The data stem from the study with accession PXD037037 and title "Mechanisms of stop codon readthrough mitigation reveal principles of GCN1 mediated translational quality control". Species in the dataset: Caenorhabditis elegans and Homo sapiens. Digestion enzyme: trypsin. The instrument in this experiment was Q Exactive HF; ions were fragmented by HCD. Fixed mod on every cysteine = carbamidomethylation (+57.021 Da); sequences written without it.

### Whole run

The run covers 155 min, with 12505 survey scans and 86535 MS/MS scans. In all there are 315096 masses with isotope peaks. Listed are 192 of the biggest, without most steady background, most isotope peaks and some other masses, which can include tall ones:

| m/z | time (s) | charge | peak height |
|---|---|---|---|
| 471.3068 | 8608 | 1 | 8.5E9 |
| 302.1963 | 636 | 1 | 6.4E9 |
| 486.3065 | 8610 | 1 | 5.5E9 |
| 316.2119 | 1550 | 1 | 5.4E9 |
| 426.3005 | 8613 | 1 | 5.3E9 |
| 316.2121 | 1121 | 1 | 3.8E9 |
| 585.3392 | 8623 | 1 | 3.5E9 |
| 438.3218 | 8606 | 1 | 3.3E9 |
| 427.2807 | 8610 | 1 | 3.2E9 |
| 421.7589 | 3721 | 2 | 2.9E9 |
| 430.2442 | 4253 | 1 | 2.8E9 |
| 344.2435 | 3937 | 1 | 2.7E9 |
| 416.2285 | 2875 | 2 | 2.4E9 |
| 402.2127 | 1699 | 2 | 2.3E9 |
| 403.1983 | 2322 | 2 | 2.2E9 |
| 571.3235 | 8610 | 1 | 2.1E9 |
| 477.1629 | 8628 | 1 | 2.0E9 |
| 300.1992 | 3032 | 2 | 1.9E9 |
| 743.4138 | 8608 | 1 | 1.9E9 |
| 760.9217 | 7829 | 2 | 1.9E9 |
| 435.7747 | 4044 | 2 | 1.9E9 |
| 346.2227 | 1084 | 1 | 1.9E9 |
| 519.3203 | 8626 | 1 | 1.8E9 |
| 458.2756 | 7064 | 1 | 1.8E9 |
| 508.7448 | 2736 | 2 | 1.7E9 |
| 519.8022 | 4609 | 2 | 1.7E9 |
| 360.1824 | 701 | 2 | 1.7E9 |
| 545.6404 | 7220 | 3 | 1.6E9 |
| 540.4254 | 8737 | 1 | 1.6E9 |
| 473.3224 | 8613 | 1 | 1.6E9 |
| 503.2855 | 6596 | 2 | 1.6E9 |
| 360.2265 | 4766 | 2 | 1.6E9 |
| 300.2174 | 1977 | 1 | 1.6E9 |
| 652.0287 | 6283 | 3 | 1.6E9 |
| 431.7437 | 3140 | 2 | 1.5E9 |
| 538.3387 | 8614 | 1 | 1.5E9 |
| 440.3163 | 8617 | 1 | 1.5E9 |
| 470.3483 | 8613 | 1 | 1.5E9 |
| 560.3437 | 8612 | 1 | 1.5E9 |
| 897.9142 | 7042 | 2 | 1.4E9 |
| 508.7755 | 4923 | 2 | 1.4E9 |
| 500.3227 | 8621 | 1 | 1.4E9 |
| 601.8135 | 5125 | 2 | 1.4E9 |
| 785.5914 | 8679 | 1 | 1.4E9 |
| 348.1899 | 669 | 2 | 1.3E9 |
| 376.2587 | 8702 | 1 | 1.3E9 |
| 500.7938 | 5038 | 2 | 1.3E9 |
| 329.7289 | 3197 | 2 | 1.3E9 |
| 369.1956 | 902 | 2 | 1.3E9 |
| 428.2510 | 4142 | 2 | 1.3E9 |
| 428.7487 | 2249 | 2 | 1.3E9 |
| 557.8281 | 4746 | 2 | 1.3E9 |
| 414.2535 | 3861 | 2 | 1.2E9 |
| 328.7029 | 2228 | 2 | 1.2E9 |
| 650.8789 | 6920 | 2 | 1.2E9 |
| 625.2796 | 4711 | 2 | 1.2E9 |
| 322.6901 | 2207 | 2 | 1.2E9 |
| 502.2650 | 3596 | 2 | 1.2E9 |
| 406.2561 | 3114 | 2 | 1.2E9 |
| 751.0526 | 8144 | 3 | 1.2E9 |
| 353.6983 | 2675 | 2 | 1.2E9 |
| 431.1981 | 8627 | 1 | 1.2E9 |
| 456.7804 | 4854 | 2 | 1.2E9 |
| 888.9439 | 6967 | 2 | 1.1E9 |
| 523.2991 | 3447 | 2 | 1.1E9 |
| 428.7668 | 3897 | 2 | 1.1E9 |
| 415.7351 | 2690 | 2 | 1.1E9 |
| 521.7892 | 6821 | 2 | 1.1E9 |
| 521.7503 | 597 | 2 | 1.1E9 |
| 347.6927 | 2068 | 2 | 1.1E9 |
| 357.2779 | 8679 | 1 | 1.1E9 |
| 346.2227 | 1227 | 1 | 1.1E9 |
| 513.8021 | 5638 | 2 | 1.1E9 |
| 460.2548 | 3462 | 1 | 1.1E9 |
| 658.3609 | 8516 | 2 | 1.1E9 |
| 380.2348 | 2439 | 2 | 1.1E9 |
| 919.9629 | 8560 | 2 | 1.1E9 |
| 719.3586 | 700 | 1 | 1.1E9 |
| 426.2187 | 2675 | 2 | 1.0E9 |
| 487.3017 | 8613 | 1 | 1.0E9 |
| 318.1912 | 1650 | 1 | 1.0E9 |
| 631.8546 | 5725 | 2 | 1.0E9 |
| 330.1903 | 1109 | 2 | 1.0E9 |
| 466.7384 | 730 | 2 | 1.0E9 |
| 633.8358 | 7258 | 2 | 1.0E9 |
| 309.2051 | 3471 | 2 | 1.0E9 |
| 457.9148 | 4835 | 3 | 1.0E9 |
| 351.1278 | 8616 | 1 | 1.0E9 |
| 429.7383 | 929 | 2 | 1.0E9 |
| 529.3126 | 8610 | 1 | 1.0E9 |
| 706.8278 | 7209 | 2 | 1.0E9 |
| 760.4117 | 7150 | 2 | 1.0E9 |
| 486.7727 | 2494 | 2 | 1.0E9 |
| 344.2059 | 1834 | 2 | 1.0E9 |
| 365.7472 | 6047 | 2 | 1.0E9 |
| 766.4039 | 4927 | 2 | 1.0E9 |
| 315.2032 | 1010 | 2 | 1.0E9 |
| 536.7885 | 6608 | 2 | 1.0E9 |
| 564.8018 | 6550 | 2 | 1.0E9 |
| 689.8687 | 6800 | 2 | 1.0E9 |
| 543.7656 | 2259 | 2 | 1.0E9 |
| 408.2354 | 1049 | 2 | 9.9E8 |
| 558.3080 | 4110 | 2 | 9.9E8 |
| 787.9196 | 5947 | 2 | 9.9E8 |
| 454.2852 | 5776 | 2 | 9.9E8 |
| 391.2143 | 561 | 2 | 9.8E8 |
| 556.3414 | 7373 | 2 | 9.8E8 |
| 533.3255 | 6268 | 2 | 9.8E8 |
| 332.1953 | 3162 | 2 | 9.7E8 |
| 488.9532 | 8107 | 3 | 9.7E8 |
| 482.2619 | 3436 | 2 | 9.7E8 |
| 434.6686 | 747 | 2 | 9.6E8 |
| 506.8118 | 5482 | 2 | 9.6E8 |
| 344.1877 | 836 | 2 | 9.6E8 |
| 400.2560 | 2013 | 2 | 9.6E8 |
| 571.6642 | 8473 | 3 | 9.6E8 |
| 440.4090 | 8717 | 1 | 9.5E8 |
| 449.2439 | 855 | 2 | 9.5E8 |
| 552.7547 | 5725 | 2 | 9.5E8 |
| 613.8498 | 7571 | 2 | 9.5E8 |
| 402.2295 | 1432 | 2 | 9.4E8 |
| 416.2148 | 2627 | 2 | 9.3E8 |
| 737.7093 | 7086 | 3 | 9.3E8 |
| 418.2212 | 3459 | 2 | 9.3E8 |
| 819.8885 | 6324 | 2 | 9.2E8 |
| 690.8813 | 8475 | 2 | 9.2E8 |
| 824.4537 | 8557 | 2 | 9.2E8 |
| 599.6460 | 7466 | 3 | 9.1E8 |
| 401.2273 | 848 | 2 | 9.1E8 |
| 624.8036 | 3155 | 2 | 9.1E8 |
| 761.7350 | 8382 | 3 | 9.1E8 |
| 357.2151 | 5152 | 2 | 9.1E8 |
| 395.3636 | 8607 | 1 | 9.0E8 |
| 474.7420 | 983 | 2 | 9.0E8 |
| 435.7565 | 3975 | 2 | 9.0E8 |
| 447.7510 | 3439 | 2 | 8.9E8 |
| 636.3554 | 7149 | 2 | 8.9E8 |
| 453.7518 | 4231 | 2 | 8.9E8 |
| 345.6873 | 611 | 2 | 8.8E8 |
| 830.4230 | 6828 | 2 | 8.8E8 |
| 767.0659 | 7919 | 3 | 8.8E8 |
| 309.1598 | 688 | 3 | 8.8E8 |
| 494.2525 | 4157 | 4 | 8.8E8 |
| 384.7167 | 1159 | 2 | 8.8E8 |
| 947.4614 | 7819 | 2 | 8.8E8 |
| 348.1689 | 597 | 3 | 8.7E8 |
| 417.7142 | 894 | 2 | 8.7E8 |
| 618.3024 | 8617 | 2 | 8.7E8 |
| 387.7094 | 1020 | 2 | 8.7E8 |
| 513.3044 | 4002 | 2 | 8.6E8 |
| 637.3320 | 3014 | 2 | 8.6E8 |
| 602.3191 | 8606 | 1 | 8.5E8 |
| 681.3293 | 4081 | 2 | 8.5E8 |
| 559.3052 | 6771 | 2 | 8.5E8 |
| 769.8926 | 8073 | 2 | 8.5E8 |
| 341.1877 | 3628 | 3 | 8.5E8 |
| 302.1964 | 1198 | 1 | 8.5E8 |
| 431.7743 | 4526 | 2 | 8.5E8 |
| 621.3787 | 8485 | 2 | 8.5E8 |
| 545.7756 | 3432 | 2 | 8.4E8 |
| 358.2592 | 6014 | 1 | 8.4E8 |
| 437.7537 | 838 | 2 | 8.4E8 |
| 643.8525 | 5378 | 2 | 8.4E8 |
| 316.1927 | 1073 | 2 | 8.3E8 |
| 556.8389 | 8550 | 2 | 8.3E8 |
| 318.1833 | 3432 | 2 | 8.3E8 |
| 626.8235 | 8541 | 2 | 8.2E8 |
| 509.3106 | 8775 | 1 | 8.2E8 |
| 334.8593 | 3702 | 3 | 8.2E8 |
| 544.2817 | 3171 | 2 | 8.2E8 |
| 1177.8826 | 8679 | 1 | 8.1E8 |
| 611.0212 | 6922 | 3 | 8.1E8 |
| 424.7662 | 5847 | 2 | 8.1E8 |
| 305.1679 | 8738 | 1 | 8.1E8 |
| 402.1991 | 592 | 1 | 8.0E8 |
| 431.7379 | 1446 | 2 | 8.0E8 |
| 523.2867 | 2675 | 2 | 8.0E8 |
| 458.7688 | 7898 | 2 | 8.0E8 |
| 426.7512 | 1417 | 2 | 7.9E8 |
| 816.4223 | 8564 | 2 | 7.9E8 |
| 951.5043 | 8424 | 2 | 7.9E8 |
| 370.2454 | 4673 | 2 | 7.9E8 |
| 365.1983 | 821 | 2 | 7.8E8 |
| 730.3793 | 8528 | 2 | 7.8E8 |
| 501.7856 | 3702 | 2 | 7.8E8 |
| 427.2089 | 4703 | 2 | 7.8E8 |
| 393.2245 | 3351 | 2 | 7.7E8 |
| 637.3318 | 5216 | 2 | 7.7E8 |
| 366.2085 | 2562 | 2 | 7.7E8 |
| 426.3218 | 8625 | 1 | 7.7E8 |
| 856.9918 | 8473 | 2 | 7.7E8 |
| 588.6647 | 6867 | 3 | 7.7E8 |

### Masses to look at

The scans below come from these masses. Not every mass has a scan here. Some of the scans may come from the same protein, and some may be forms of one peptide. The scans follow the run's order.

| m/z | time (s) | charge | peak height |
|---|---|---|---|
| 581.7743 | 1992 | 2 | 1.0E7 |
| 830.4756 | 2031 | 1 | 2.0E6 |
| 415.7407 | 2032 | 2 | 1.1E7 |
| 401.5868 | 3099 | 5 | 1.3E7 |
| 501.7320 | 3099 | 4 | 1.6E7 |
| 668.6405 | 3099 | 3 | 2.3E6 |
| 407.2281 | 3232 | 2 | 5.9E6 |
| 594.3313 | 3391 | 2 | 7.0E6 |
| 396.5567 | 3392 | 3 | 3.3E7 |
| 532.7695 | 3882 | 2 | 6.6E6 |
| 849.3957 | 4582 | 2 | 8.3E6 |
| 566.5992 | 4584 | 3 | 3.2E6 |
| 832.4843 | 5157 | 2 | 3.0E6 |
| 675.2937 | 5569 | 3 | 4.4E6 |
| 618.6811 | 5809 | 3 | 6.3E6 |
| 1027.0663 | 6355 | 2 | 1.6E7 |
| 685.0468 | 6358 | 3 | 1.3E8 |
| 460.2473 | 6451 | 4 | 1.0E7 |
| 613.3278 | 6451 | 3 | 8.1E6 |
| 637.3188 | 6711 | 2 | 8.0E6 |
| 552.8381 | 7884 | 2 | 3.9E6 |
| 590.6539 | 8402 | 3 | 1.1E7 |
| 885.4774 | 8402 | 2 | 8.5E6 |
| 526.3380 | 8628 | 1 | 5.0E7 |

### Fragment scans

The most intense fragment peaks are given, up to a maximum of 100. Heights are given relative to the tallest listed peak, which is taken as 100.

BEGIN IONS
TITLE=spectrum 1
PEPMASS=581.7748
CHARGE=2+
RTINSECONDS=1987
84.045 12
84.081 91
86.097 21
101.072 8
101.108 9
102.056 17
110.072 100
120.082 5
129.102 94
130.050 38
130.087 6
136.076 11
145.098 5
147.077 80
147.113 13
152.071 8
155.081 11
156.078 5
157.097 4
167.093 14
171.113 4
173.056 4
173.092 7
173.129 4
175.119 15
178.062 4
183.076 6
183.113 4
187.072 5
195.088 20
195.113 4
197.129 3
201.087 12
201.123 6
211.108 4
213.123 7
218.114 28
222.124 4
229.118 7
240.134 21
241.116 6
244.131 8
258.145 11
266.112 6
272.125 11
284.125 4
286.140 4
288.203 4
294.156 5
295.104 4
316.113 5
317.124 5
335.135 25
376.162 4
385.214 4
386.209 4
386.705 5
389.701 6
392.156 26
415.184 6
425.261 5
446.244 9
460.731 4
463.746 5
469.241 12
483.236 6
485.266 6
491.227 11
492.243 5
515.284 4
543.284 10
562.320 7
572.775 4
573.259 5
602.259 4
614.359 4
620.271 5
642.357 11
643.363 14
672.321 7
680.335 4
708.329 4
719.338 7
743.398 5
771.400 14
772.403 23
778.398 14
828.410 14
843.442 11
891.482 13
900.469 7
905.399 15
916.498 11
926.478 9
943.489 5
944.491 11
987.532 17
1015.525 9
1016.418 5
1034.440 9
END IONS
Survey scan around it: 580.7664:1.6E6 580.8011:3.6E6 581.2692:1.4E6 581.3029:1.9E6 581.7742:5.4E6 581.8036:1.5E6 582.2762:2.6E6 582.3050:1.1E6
Candidate sequences: {"KEGEVEVGH(ox)Y": "likely"}
Interpreted peaks: 335.135 (y2), 392.156 (y3), 491.227 (y4), 620.271 (y5), 719.338 (y6), 905.399 (y8), 1034.440 (y9), 258.145 (b2), 543.284 (b5), 672.321 (b6), 771.400 (b7), 828.410 (b8), 317.124 (y2-H2O), 602.259 (y5-H2O), 1016.418 (y9-H2O), 240.134 (b2-H2O), 241.116 (b2-NH3), 101.108 (a1), 515.284 (a5), 743.398 (a7), 572.775 (prec-H2O++), 573.259 (prec-NH3++), 286.140 (internal GEV), 316.113 (internal EGE), 415.184 (internal EGEV), 84.045 (imm(E-H2O)), 84.081 (imm(K-NH3)), 102.056 (imm(E)), 110.072 (imm(H)), 136.076 (imm(Y))

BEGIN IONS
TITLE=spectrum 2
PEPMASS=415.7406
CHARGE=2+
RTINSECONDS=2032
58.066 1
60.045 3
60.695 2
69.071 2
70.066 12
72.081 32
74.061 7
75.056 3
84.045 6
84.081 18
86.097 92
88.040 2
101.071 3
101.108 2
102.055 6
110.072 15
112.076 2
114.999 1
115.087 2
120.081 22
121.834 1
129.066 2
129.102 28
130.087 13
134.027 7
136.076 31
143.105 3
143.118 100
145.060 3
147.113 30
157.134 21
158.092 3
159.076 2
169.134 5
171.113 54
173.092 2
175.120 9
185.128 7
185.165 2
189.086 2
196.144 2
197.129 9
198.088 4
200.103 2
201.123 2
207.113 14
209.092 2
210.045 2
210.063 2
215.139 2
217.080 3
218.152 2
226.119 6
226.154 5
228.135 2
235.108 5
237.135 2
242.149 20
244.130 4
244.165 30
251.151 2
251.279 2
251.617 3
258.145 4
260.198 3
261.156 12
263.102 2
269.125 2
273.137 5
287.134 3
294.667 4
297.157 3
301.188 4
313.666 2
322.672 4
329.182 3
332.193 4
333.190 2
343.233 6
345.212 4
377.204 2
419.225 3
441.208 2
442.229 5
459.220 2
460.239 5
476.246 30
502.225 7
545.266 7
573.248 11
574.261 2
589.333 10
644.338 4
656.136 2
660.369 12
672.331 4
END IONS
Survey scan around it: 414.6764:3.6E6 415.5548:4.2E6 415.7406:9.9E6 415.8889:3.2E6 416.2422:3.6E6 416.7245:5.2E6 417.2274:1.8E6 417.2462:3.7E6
Candidate sequences: {"GLAIGSANK": "confident"}
Interpreted peaks: 147.113 (y1), 261.156 (y2), 332.193 (y3), 419.225 (y4), 476.246 (y5), 589.333 (y6), 660.369 (y7), 171.113 (b2), 242.149 (b3), 129.102 (y1-H2O), 130.087 (y1-NH3), 244.130 (y2-NH3), 459.220 (y5-NH3), 143.118 (a2), 145.060 (internal GS), 157.134 (internal LA-CO), 159.076 (internal SA), 185.128 (internal LA), 258.145 (internal IGS), 329.182 (internal AIGS), 60.045 (imm(S)), 84.081 (imm(K-NH3)), 86.097 (imm(L/I)), 101.108 (imm(K))

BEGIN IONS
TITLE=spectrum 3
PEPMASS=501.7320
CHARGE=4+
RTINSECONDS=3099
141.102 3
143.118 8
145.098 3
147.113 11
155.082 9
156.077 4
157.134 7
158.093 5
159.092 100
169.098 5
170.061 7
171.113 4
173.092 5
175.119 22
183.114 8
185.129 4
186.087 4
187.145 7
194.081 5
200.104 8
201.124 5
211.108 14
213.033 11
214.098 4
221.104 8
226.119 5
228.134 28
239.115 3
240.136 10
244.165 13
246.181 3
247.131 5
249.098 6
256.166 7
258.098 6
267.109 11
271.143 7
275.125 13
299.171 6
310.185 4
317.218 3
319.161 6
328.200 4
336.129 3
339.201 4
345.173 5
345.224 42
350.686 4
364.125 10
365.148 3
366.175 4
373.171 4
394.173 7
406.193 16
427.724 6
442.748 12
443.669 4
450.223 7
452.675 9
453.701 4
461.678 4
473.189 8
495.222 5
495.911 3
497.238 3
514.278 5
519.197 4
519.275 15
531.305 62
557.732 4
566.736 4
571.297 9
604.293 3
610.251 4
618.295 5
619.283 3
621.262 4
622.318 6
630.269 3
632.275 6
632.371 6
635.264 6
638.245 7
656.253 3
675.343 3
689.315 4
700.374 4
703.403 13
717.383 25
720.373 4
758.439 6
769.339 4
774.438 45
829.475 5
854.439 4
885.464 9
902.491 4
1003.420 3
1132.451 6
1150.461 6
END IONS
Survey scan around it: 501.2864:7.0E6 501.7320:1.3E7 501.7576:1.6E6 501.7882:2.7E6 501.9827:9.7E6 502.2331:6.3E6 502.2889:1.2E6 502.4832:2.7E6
Candidate sequences: {"EDHHHHEVEHWWGIR": "confident"}
Interpreted peaks: 175.119 (y1), 345.224 (y3), 531.305 (y4), 717.383 (y5), 854.439 (y6), 427.724 (y6++), 450.223 (y10+++), 495.911 (y11+++), 519.197 (b4), 656.253 (b5), 461.678 (b7++), 1150.461 (b9), 158.093 (y1-NH3), 328.200 (y3-NH3), 514.278 (y4-NH3), 350.686 (y5-NH3++), 364.125 (b3-H2O), 638.245 (b5-H2O), 452.675 (b7-H2O++), 1003.420 (b8-H2O), 1132.451 (b9-H2O), 566.736 (b9-H2O++), 635.264 (b10-H2O++), 143.118 (internal GI-CO), 171.113 (internal GI), 239.115 (internal HE-CO), 247.131 (internal HH-CO), 249.098 (internal HE-H2O), 267.109 (internal HE), 275.125 (internal HH), 366.175 (internal HEV), 495.222 (internal HEVE), 159.092 (imm(W))

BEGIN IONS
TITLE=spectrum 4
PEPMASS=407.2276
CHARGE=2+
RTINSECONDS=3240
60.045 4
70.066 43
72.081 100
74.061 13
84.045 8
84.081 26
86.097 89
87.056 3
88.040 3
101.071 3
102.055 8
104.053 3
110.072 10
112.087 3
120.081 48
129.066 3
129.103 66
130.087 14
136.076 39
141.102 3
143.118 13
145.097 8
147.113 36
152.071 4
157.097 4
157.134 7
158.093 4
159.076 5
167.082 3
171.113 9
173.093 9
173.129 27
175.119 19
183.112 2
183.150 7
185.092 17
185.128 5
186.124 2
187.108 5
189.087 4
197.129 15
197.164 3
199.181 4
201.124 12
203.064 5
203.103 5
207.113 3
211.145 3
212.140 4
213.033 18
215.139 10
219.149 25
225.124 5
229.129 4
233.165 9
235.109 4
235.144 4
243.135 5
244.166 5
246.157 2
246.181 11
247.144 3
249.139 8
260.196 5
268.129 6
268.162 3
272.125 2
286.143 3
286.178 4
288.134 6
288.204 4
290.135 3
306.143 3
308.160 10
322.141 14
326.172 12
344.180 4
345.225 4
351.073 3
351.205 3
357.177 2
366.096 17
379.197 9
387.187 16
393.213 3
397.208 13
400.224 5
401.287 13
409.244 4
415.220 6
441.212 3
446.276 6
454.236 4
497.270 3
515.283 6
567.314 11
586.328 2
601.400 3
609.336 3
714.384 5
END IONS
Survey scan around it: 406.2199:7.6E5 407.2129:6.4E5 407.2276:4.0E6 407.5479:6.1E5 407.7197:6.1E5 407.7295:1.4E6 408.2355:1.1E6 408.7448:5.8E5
Candidate sequences: {"VFSAYVK": "possible"}
Interpreted peaks: 147.113 (y1), 246.181 (y2), 409.244 (y3), 567.314 (y5), 714.384 (y6), 247.144 (b2), 129.103 (y1-H2O), 130.087 (y1-NH3), 219.149 (a2), 288.134 (internal FSA-H2O), 306.143 (internal FSA), 322.141 (internal SAY), 60.045 (imm(S)), 72.081 (imm(V)), 84.081 (imm(K-NH3)), 120.081 (imm(F)), 136.076 (imm(Y))

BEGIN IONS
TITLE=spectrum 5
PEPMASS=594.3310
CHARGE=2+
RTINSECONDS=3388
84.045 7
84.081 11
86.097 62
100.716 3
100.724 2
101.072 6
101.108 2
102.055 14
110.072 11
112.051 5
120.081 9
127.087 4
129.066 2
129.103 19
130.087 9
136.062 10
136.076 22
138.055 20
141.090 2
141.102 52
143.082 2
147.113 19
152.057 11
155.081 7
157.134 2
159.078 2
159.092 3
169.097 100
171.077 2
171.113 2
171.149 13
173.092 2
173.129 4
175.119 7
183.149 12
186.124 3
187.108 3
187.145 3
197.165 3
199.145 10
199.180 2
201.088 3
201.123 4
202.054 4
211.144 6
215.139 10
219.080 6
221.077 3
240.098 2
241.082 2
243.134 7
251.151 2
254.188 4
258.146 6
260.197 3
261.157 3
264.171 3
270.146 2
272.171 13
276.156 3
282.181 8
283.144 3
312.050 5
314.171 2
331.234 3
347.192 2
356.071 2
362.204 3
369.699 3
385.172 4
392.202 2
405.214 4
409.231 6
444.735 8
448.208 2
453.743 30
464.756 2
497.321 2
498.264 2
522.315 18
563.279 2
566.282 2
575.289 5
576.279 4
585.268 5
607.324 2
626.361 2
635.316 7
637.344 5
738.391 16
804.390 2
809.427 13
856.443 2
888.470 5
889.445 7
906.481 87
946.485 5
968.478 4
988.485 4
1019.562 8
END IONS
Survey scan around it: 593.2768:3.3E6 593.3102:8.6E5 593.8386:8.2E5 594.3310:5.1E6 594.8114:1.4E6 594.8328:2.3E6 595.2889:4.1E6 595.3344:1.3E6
Candidate sequences: {"APIPATDLHPR": "confident"}
Interpreted peaks: 175.119 (y1), 272.171 (y2), 409.231 (y3), 522.315 (y4), 637.344 (y5), 738.391 (y6), 369.699 (y6++), 809.427 (y7), 405.214 (y7++), 906.481 (y8), 453.743 (y8++), 1019.562 (y9), 169.097 (b2), 282.181 (b3), 392.202 (y3-NH3), 888.470 (y8-H2O), 889.445 (y8-NH3), 444.735 (y8-H2O++), 264.171 (b3-H2O), 498.264 (b10-H2O++), 141.102 (a2), 254.188 (a3), 155.081 (internal AT-H2O), 173.092 (internal AT), 183.149 (internal PI-CO), 211.144 (internal PI), 251.151 (internal LH), 270.146 (internal PAT), 385.172 (internal PATD), 635.316 (internal PATDLH), 86.097 (imm(L/I)), 110.072 (imm(H))

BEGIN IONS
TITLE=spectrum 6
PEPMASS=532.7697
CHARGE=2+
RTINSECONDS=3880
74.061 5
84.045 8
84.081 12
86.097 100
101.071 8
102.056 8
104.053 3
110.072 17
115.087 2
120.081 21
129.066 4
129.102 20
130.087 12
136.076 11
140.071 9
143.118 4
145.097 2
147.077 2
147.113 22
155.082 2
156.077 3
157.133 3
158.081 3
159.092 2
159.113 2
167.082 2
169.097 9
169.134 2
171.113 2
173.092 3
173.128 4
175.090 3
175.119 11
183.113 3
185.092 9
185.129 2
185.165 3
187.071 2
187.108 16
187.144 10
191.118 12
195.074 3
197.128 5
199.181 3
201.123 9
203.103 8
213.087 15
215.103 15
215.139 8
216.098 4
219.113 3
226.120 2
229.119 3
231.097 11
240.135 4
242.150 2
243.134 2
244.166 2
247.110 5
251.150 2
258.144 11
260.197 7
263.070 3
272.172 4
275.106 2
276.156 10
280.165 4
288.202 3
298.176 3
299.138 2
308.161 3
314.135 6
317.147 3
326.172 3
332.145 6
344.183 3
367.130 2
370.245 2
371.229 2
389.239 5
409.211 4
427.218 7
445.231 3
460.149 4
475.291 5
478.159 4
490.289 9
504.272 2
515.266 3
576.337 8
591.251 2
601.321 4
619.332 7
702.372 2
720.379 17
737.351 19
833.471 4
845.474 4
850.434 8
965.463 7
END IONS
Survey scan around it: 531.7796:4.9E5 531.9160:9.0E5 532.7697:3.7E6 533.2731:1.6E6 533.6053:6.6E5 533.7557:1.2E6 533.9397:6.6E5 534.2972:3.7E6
Candidate sequences: {"VDICTSQ(deam)IK": "probable"}
Interpreted peaks: 147.113 (y1), 260.197 (y2), 389.239 (y3), 737.351 (y6), 850.434 (y7), 965.463 (y8), 215.103 (b2), 129.102 (y1-H2O), 130.087 (y1-NH3), 371.229 (y3-H2O), 187.108 (a2), 478.159 (internal CTSQ(deam)), 74.061 (imm(T)), 84.081 (imm(K-NH3)), 86.097 (imm(L/I))

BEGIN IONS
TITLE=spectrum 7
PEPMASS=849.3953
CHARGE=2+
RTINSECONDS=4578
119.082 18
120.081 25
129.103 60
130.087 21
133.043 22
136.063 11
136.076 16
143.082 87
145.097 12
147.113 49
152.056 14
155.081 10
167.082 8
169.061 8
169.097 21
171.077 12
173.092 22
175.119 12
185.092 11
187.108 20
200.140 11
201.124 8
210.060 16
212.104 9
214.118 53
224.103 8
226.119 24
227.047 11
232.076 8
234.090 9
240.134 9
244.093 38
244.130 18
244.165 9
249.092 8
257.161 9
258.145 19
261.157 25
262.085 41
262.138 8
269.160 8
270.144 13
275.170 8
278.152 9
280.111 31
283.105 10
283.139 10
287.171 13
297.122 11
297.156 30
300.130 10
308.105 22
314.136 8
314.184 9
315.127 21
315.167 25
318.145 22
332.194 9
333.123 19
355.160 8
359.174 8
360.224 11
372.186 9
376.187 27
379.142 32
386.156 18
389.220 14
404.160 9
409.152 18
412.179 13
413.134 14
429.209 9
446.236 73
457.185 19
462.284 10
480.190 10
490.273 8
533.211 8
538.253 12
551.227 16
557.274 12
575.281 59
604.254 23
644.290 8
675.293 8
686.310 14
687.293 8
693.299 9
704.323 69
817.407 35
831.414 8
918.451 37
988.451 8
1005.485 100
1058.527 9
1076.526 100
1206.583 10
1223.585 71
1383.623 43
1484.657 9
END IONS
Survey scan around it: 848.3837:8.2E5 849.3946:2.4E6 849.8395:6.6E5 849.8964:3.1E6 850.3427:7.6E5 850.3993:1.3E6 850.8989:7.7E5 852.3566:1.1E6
Candidate sequences: {"AAATCFASTIEEGNQK": "confident"}
Interpreted peaks: 147.113 (y1), 275.170 (y2), 389.220 (y3), 446.236 (y4), 575.281 (y5), 704.323 (y6), 817.407 (y7), 918.451 (y8), 1005.485 (y9), 1076.526 (y10), 1223.585 (y11), 1383.623 (y12), 1484.657 (y13), 143.082 (b2), 214.118 (b3), 315.167 (b4), 693.299 (b7), 129.103 (y1-H2O), 130.087 (y1-NH3), 257.161 (y2-H2O), 258.145 (y2-NH3), 372.186 (y3-NH3), 429.209 (y4-NH3), 557.274 (y5-H2O), 686.310 (y6-H2O), 687.293 (y6-NH3), 988.451 (y9-NH3), 297.156 (b4-H2O), 457.185 (b5-H2O), 604.254 (b6-H2O), 675.293 (b7-H2O), 287.171 (a4), 145.097 (internal AT-CO), 155.081 (internal AT-H2O), 173.092 (internal AT), 226.119 (internal AAT-H2O), 234.090 (internal TC-CO), 244.130 (internal AAT), 262.085 (internal TC), 280.111 (internal CF-CO), 300.130 (internal GNQ), 308.105 (internal CF), 333.123 (internal ATC), 379.142 (internal CFA), 404.160 (internal AATC), 409.152 (internal TCF), 480.190 (internal ATCF), 120.081 (imm(F)), 133.043 (imm(C(cam)))

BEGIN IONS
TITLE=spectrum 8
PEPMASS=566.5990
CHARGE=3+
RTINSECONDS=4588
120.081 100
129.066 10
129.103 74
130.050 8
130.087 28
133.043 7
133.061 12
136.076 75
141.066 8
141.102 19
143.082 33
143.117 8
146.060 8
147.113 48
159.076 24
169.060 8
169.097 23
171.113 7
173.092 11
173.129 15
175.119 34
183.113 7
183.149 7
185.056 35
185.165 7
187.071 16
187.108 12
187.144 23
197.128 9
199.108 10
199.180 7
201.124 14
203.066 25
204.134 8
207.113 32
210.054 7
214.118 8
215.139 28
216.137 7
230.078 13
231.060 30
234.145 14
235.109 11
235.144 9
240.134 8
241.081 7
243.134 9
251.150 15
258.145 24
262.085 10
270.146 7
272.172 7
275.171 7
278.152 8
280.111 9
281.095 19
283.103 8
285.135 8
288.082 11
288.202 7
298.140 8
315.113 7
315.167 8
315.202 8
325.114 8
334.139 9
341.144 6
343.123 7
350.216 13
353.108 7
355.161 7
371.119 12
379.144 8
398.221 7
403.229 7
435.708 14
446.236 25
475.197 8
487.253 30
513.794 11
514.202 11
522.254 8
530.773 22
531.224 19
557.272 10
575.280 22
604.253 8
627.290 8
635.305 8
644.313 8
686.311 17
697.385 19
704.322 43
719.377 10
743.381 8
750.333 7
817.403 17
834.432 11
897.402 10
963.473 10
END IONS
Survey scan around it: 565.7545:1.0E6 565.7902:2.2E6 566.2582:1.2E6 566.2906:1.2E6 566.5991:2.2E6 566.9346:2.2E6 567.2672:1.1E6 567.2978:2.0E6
The same neutral mass as scan 7, in a different charge state and at about the same time. Recurring here: scan 7's b3, b4, y1, y2, y4, y5, y6 and y7.
Candidate sequences: {"AAATCFASTIEEGNQK": "confident"}
Interpreted peaks: 147.113 (y1), 275.171 (y2), 446.236 (y4), 575.280 (y5), 704.322 (y6), 817.403 (y7), 143.082 (b2), 214.118 (b3), 315.167 (b4), 475.197 (b5), 129.103 (y1-H2O), 130.087 (y1-NH3), 258.145 (y2-NH3), 557.272 (y5-H2O), 686.311 (y6-H2O), 604.253 (b6-H2O), 379.144 (internal CFA), 120.081 (imm(F)), 133.043 (imm(C(cam)))

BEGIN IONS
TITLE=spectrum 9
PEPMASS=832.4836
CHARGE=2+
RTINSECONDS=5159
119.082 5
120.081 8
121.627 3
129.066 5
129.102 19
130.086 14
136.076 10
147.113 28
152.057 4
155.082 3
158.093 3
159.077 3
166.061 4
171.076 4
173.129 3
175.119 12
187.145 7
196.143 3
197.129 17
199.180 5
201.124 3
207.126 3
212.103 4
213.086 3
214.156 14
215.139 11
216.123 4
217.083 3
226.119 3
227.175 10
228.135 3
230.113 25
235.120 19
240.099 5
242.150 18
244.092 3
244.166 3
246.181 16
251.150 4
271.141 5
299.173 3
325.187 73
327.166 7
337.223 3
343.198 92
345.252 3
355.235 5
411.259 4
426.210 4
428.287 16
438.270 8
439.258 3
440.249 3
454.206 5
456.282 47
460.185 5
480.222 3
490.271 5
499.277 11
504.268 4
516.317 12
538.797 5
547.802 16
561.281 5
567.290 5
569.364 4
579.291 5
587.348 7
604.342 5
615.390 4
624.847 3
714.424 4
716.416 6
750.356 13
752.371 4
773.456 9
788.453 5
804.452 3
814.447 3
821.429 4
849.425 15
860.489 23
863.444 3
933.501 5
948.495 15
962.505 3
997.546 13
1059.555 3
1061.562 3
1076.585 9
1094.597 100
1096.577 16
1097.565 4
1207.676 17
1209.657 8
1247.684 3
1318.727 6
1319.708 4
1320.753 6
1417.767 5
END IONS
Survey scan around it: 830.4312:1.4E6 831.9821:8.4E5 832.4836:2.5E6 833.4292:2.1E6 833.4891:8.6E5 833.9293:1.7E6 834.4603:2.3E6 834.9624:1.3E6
Candidate sequences: {"ITQILPHSGTVGNVVK as its M+1 isotope": "confident"}
Interpreted peaks: 147.113 (y1), 246.181 (y2), 345.252 (y3), 516.317 (y5), 615.390 (y6), 716.416 (y7), 773.456 (y8), 860.489 (y9), 997.546 (y10), 499.277 (y10++), 1094.597 (y11), 547.802 (y11++), 1207.676 (y12), 604.342 (y12++), 1320.753 (y13), 215.139 (b2), 343.198 (b3), 456.282 (b4), 569.364 (b5), 1318.727 (b13), 1417.767 (b14), 129.102 (y1-H2O), 130.086 (y1-NH3), 490.271 (y10-H2O++), 1076.585 (y11-H2O), 538.797 (y11-H2O++), 197.129 (b2-H2O), 325.187 (b3-H2O), 438.270 (b4-H2O), 439.258 (b4-NH3), 187.145 (a2), 428.287 (a4), 159.077 (internal GT), 173.129 (internal TV-CO), 199.180 (internal IL-CO), 201.124 (internal TV), 207.126 (internal PH-CO), 212.103 (internal TQ-H2O), 214.156 (internal QI-CO), 227.175 (internal IL), 230.113 (internal TQ), 235.120 (internal PH), 242.150 (internal QI), 271.141 (internal VGN), 355.235 (internal QIL), 480.222 (internal PHSGT), 579.291 (internal PHSGTV)

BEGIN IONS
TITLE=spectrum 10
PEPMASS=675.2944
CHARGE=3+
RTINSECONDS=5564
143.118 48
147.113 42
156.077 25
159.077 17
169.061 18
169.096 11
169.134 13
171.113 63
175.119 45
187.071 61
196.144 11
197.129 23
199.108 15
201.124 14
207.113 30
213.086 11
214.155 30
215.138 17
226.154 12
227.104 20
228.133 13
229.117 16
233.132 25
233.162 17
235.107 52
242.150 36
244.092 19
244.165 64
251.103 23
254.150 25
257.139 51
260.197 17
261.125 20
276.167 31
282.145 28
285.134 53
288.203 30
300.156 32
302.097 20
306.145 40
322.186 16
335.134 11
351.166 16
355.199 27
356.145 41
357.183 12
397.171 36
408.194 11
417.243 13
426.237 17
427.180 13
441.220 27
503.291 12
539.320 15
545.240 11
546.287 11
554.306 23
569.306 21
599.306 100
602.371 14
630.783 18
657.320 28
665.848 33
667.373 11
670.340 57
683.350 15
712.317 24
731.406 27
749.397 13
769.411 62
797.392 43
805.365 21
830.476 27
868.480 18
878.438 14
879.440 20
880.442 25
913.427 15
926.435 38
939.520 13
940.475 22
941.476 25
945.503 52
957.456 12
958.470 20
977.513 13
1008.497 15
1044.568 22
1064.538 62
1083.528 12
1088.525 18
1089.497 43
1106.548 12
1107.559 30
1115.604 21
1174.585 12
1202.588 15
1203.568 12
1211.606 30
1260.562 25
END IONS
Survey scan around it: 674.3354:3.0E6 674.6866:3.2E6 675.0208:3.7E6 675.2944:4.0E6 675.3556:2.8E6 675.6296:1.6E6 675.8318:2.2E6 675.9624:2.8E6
Candidate sequences: {"EGLDADYGNYENEIREH": "confident"}
Interpreted peaks: 156.077 (y1), 441.220 (y3), 554.306 (y4), 683.350 (y5), 797.392 (y6), 926.435 (y7), 1089.497 (y8), 1260.562 (y10), 630.783 (y10++), 712.317 (y11++), 187.071 (b2), 300.156 (b3), 169.061 (b2-H2O), 282.145 (b3-H2O), 397.171 (b4-H2O), 159.077 (a2)

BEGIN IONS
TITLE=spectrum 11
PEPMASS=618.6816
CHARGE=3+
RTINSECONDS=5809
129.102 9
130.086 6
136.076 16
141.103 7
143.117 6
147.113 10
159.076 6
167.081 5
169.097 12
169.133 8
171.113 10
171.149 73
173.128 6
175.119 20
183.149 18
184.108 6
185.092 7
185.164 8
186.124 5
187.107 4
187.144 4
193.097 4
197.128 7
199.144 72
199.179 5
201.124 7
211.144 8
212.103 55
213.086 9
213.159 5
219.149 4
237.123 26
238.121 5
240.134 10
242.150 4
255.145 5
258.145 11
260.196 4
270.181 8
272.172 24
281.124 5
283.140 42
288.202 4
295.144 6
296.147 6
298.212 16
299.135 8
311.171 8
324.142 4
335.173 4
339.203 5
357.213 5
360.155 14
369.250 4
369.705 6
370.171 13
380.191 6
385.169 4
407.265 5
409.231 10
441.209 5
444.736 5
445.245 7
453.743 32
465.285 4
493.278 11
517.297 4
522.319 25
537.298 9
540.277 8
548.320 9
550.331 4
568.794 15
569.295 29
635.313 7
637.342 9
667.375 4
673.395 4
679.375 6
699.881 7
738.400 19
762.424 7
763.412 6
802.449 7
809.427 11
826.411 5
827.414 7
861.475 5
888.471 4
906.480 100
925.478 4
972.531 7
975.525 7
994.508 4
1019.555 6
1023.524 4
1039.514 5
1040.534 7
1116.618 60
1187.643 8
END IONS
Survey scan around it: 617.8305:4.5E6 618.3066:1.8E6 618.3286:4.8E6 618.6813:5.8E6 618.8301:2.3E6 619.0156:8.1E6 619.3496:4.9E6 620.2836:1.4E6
Compared with scan 5, the neutral mass is about 666.38 Da heavier. Shared peaks include that scan's y2, y3, y4, y5, y7, y8, y8++ and y9.
Candidate sequences: {"VVVASPNAPIPATDLHPR": "confident"}
Interpreted peaks: 175.119 (y1), 272.172 (y2), 409.231 (y3), 522.319 (y4), 637.342 (y5), 809.427 (y7), 906.480 (y8), 453.743 (y8++), 1019.555 (y9), 1116.618 (y10), 699.881 (y13++), 199.144 (b2), 298.212 (b3), 369.250 (b4), 667.375 (b7), 255.145 (y2-NH3), 888.471 (y8-H2O), 444.736 (y8-H2O++), 171.149 (a2), 141.103 (internal AP-CO), 143.117 (internal VA-CO), 159.076 (internal AS), 167.081 (internal SP-H2O), 169.097 (internal AP), 171.113 (internal VA), 183.149 (internal PI-CO), 184.108 (internal PN-CO), 185.092 (internal SP), 211.144 (internal PI), 212.103 (internal PN), 240.134 (internal VAS-H2O), 258.145 (internal VAS), 270.181 (internal VVA), 281.124 (internal SPN-H2O), 283.140 (internal PNA), 299.135 (internal SPN), 357.213 (internal VVAS), 370.171 (internal ASPN), 380.191 (internal PNAP), 385.169 (internal PATD), 493.278 (internal PNAPI), 635.313 (internal PATDLH)

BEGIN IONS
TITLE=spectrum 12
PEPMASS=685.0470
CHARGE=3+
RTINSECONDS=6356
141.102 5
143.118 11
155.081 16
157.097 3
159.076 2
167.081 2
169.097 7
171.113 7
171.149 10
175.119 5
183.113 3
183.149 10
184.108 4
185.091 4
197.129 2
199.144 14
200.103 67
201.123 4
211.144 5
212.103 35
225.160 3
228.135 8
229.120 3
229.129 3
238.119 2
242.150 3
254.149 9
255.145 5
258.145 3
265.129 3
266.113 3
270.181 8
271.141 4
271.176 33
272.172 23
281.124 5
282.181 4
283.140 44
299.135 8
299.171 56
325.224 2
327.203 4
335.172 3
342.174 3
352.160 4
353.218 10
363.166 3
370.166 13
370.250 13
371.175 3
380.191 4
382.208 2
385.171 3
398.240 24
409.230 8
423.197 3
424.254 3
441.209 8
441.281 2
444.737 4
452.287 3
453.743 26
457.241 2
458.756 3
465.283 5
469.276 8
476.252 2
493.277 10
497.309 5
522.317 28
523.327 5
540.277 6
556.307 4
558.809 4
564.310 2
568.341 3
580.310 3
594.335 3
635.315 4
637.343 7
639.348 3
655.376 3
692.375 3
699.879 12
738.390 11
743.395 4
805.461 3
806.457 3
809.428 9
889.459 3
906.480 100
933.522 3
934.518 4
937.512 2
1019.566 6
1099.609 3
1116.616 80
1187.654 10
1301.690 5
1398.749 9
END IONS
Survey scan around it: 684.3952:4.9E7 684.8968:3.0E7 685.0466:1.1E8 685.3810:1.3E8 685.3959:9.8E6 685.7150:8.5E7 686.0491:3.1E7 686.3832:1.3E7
Against scan 11, this peptide measures about 199.10 Da heavier. Shared peaks include scan 11's y4, y5, y7, y8, y8++, y9, y10 and y13++. Shifted by that mass: that scan's b2 to 398.240 (b5 here), b3 to 497.309 (b6 here), b4 to 568.341 (b7 here).
Candidate sequences: {"GAAVVVASPNAPIPATDLHPR": "confident"}
Interpreted peaks: 175.119 (y1), 272.172 (y2), 409.230 (y3), 522.317 (y4), 637.343 (y5), 738.390 (y6), 809.428 (y7), 906.480 (y8), 453.743 (y8++), 1019.566 (y9), 1116.616 (y10), 558.809 (y10++), 1187.654 (y11), 594.335 (y11++), 1301.690 (y12), 1398.749 (y13), 699.879 (y13++), 743.395 (y14++), 200.103 (b3), 299.171 (b4), 398.240 (b5), 497.309 (b6), 568.341 (b7), 655.376 (b8), 937.512 (b11), 255.145 (y2-NH3), 889.459 (y8-NH3), 444.737 (y8-H2O++), 271.176 (a4), 141.102 (internal AP-CO), 143.118 (internal AV-CO), 157.097 (internal SP-CO), 159.076 (internal AS), 167.081 (internal SP-H2O), 169.097 (internal AP), 171.113 (internal AV), 171.149 (internal VV-CO), 183.149 (internal PI-CO), 184.108 (internal PN-CO), 185.091 (internal SP), 199.144 (internal VV), 201.123 (internal DL-CO), 211.144 (internal PI), 212.103 (internal PN), 229.120 (internal DL), 242.150 (internal AAV), 258.145 (internal VAS), 270.181 (internal AVV), 281.124 (internal SPN-H2O), 282.181 (internal API), 283.140 (internal PNA), 299.135 (internal SPN), 380.191 (internal PNAP), 385.171 (internal PATD), 493.277 (internal PNAPI), 635.315 (internal PATDLH)

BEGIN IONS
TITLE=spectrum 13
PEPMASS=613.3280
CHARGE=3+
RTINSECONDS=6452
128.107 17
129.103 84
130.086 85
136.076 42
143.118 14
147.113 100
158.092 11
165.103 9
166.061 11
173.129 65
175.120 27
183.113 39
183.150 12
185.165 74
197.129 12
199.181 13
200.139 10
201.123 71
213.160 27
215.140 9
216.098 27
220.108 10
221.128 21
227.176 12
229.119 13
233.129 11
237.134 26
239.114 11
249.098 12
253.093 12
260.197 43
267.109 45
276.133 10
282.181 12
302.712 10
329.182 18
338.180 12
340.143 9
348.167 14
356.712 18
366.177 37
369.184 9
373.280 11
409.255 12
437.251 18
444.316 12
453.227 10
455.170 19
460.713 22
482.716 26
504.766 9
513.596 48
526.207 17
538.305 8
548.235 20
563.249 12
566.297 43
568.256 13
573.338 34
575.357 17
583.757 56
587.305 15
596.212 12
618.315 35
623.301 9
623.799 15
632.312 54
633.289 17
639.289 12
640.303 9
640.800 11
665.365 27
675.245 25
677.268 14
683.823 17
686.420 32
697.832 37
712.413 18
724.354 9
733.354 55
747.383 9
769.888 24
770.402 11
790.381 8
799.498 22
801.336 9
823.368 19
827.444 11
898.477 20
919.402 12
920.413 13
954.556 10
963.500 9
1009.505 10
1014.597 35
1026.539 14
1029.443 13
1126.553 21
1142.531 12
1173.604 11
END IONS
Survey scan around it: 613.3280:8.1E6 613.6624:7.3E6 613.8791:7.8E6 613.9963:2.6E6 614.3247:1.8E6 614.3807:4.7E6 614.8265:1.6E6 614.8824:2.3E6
Candidate sequences: {"VTVHEVFQADHMAILK": "confident"}
Interpreted peaks: 147.113 (y1), 260.197 (y2), 373.280 (y3), 444.316 (y4), 575.357 (y5), 712.413 (y6), 356.712 (y6++), 827.444 (y7), 898.477 (y8), 1026.539 (y9), 1173.604 (y10), 587.305 (y10++), 769.888 (y13++), 513.596 (y13+++), 201.123 (b2), 437.251 (b4), 566.297 (b5), 665.365 (b6), 1126.553 (b10), 632.312 (b11++), 697.832 (b12++), 733.354 (b13++), 129.103 (y1-H2O), 130.086 (y1-NH3), 1009.505 (y9-NH3), 504.766 (y9-H2O++), 183.113 (b2-H2O), 282.181 (b3-H2O), 623.301 (b11-H2O++), 623.799 (b11-NH3++), 724.354 (b13-H2O++), 173.129 (a2), 409.255 (a4), 338.180 (internal TVH), 340.143 (internal HMA), 348.167 (internal VHE-H2O), 366.177 (internal VHE), 453.227 (internal HMAI), 455.170 (internal ADHM)
Probable co-eluting peptide: VISQLIAQNLK, 2+, precursor 613.88. Ions: 213.160 (b2), 573.338 (y5), 686.420 (y6), 799.498 (y7), 1014.597 (y9)

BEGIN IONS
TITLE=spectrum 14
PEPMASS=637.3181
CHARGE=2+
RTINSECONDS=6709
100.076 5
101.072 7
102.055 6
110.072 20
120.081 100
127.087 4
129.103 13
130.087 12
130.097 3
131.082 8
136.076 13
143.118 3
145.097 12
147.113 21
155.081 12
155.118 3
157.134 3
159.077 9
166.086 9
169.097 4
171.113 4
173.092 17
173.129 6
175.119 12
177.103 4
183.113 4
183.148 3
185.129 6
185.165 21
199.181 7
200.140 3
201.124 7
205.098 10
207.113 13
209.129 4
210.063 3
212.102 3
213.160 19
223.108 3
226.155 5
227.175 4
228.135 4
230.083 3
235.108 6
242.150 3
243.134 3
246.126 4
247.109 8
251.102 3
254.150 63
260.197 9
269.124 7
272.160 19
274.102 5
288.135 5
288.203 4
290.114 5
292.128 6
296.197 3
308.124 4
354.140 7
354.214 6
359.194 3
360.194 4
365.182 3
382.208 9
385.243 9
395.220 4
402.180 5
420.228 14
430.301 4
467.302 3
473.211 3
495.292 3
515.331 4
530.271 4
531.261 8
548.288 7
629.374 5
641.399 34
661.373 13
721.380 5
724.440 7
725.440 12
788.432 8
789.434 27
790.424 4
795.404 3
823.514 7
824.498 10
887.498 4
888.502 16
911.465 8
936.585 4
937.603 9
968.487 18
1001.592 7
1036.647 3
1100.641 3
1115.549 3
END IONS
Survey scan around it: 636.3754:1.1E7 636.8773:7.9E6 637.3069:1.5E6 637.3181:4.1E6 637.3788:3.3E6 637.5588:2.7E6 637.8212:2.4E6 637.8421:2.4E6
Candidate sequences: {"ASFGSYLQCIK": "confident"}
Interpreted peaks: 147.113 (y1), 260.197 (y2), 420.228 (y3), 548.288 (y4), 661.373 (y5), 911.465 (y7), 968.487 (y8), 1115.549 (y9), 159.077 (b2), 129.103 (y1-H2O), 130.087 (y1-NH3), 531.261 (y4-NH3), 288.135 (b3-H2O), 131.082 (a2), 290.114 (internal GSY-H2O), 292.128 (internal SFG), 308.124 (internal GSY), 402.180 (internal LQC), 101.072 (imm(Q)), 120.081 (imm(F)), 136.076 (imm(Y))
Probable co-eluting peptide: ATVLVM(ox)PNGLLK, 2+, precursor 636.38. Ions: 173.092 (b2), 272.160 (b3), 385.243 (b4), 430.301 (y4), 641.399 (y6), 788.432 (y7), 887.498 (y8)

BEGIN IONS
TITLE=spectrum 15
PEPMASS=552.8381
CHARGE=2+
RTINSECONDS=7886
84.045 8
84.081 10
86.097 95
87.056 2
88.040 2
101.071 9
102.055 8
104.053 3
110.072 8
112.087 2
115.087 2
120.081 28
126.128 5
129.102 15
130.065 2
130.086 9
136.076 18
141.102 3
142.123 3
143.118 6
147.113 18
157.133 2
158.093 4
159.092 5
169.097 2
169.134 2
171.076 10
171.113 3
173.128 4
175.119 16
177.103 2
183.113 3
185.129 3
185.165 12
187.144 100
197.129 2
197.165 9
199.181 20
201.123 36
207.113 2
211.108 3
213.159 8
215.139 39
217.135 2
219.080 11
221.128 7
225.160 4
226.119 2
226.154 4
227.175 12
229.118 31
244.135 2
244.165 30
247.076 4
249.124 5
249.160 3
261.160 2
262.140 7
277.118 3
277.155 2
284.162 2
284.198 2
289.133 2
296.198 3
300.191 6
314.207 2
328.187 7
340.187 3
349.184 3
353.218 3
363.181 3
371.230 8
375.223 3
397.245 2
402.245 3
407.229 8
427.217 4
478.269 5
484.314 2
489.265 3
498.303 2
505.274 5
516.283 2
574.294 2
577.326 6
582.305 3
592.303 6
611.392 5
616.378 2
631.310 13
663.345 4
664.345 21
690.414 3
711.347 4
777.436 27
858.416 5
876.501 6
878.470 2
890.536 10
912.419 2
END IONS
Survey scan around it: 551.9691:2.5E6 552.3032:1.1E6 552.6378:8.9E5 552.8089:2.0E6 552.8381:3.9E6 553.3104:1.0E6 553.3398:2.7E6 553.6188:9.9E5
Candidate sequences: {"TLLSLVAYPK": "confident"}
Interpreted peaks: 147.113 (y1), 244.165 (y2), 407.229 (y3), 478.269 (y4), 577.326 (y5), 690.414 (y6), 890.536 (y8), 215.139 (b2), 129.102 (y1-H2O), 130.086 (y1-NH3), 226.154 (y2-H2O), 197.129 (b2-H2O), 397.245 (b4-H2O), 187.144 (a2), 143.118 (internal VA-CO), 171.113 (internal VA), 173.128 (internal LS-CO), 183.113 (internal LS-H2O), 185.165 (internal LV-CO), 199.181 (internal LL-CO), 201.123 (internal LS), 213.159 (internal LV), 227.175 (internal LL), 284.198 (internal LVA), 296.198 (internal LLS-H2O), 300.191 (internal SLV), 314.207 (internal LLS), 371.230 (internal SLVA), 84.081 (imm(K-NH3)), 86.097 (imm(L/I)), 136.076 (imm(Y))

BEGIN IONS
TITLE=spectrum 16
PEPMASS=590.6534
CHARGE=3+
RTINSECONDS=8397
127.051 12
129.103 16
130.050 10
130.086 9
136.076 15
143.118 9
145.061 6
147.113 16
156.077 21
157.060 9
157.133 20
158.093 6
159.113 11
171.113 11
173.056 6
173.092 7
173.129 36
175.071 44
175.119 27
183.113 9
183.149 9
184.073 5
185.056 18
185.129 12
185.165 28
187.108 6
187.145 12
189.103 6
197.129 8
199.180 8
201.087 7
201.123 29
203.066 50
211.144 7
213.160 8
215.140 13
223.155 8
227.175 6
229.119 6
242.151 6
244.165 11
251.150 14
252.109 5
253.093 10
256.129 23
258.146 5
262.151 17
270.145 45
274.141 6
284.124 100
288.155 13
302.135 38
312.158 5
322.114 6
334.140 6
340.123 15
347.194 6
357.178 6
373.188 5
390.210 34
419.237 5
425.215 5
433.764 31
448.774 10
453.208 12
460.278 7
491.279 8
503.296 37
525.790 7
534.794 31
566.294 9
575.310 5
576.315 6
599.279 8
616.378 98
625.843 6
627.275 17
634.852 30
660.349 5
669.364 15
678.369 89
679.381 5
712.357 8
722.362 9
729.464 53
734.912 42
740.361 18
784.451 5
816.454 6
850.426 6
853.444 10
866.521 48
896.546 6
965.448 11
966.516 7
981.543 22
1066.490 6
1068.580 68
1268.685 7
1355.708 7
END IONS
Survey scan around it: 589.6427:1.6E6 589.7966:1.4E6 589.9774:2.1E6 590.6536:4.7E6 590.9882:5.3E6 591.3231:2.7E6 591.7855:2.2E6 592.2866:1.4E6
Candidate sequences: {"DSVISSISDHILIQSR": "confident"}
Interpreted peaks: 175.119 (y1), 262.151 (y2), 390.210 (y3), 503.296 (y4), 616.378 (y5), 729.464 (y6), 866.521 (y7), 433.764 (y7++), 981.543 (y8), 491.279 (y8++), 1068.580 (y9), 534.794 (y9++), 1268.685 (y11), 634.852 (y11++), 678.369 (y12++), 734.912 (y13++), 784.451 (y14++), 203.066 (b2), 302.135 (b3), 158.093 (y1-NH3), 525.790 (y9-H2O++), 625.843 (y11-H2O++), 669.364 (y12-H2O++), 185.056 (b2-H2O), 284.124 (b3-H2O), 175.071 (a2), 274.141 (a3), 159.113 (internal SV-CO), 173.129 (internal IS-CO), 183.113 (internal IS-H2O), 185.165 (internal VI-CO), 187.108 (internal SV), 199.180 (internal IL-CO), 201.123 (internal IS), 213.160 (internal VI), 223.155 (internal HI-CO), 227.175 (internal IL), 242.151 (internal IQ), 251.150 (internal HI), 253.093 (internal DH), 270.145 (internal ISS-H2O), 288.155 (internal ISS), 322.114 (internal SDH-H2O), 340.123 (internal SDH), 453.208 (internal ISDH)

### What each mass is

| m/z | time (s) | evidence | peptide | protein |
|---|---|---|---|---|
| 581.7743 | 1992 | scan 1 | KEGEVEVGH(ox)Y (uncertain) | ril-1, if the peptide is right |
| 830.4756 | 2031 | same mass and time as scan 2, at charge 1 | GLAIGSANK | DUF19 domain-containing protein (Q22562) |
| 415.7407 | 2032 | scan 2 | GLAIGSANK | DUF19 domain-containing protein (Q22562) |
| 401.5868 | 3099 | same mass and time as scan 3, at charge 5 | EDHHHHEVEHWWGIR | ril-1 |
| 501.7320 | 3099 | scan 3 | EDHHHHEVEHWWGIR | ril-1 |
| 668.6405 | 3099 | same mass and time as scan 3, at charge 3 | EDHHHHEVEHWWGIR | ril-1 |
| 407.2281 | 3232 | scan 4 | VFSAYVK (uncertain) | arx-3, if the peptide is right |
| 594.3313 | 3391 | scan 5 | APIPATDLHPR | ril-1 |
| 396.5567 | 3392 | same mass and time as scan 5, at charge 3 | APIPATDLHPR | ril-1 |
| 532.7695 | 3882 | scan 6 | VDICTSQ(deam)IK | DUF19 domain-containing protein (Q22562) |
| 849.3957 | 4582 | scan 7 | AAATCFASTIEEGNQK | DUF19 domain-containing protein (Q22562) |
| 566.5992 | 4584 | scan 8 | AAATCFASTIEEGNQK | DUF19 domain-containing protein (Q22562) |
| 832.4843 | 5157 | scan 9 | ITQILPHSGTVGNVVK as its M+1 isotope | arx-3 |
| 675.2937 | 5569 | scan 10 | EGLDADYGNYENEIREH | DUF19 domain-containing protein (Q22562) |
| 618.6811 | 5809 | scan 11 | VVVASPNAPIPATDLHPR | ril-1 |
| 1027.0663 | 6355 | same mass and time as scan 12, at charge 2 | GAAVVVASPNAPIPATDLHPR | ril-1 |
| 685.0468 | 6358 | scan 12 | GAAVVVASPNAPIPATDLHPR | ril-1 |
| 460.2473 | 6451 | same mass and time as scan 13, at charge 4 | VTVHEVFQADHMAILK | plag-15 |
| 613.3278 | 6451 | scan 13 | VTVHEVFQADHMAILK | plag-15 |
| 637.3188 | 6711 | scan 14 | ASFGSYLQCIK | DUF19 domain-containing protein (Q22562) |
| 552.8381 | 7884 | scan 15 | TLLSLVAYPK | cul-5 |
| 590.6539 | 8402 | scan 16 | DSVISSISDHILIQSR | DUF19 domain-containing protein (Q22562) |
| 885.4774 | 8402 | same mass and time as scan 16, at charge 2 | DSVISSISDHILIQSR | DUF19 domain-containing protein (Q22562) |
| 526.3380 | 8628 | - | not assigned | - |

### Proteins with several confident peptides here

- Scans 2, 6, 7, 8, 10, 14 and 16: 6 peptides of DUF19 domain-containing protein (CELE_T19B10.2, Q22562). These scans cover residues 27-54, 58-73, 163-178 and 265-282 of its 368 residues.
- Scans 3, 5, 11 and 12: 4 peptides of RNAi-Induced Longevity (ril-1, O17694). These scans cover residues 19-39 and 99-113 of its 139 residues. Scan 1 may belong here too.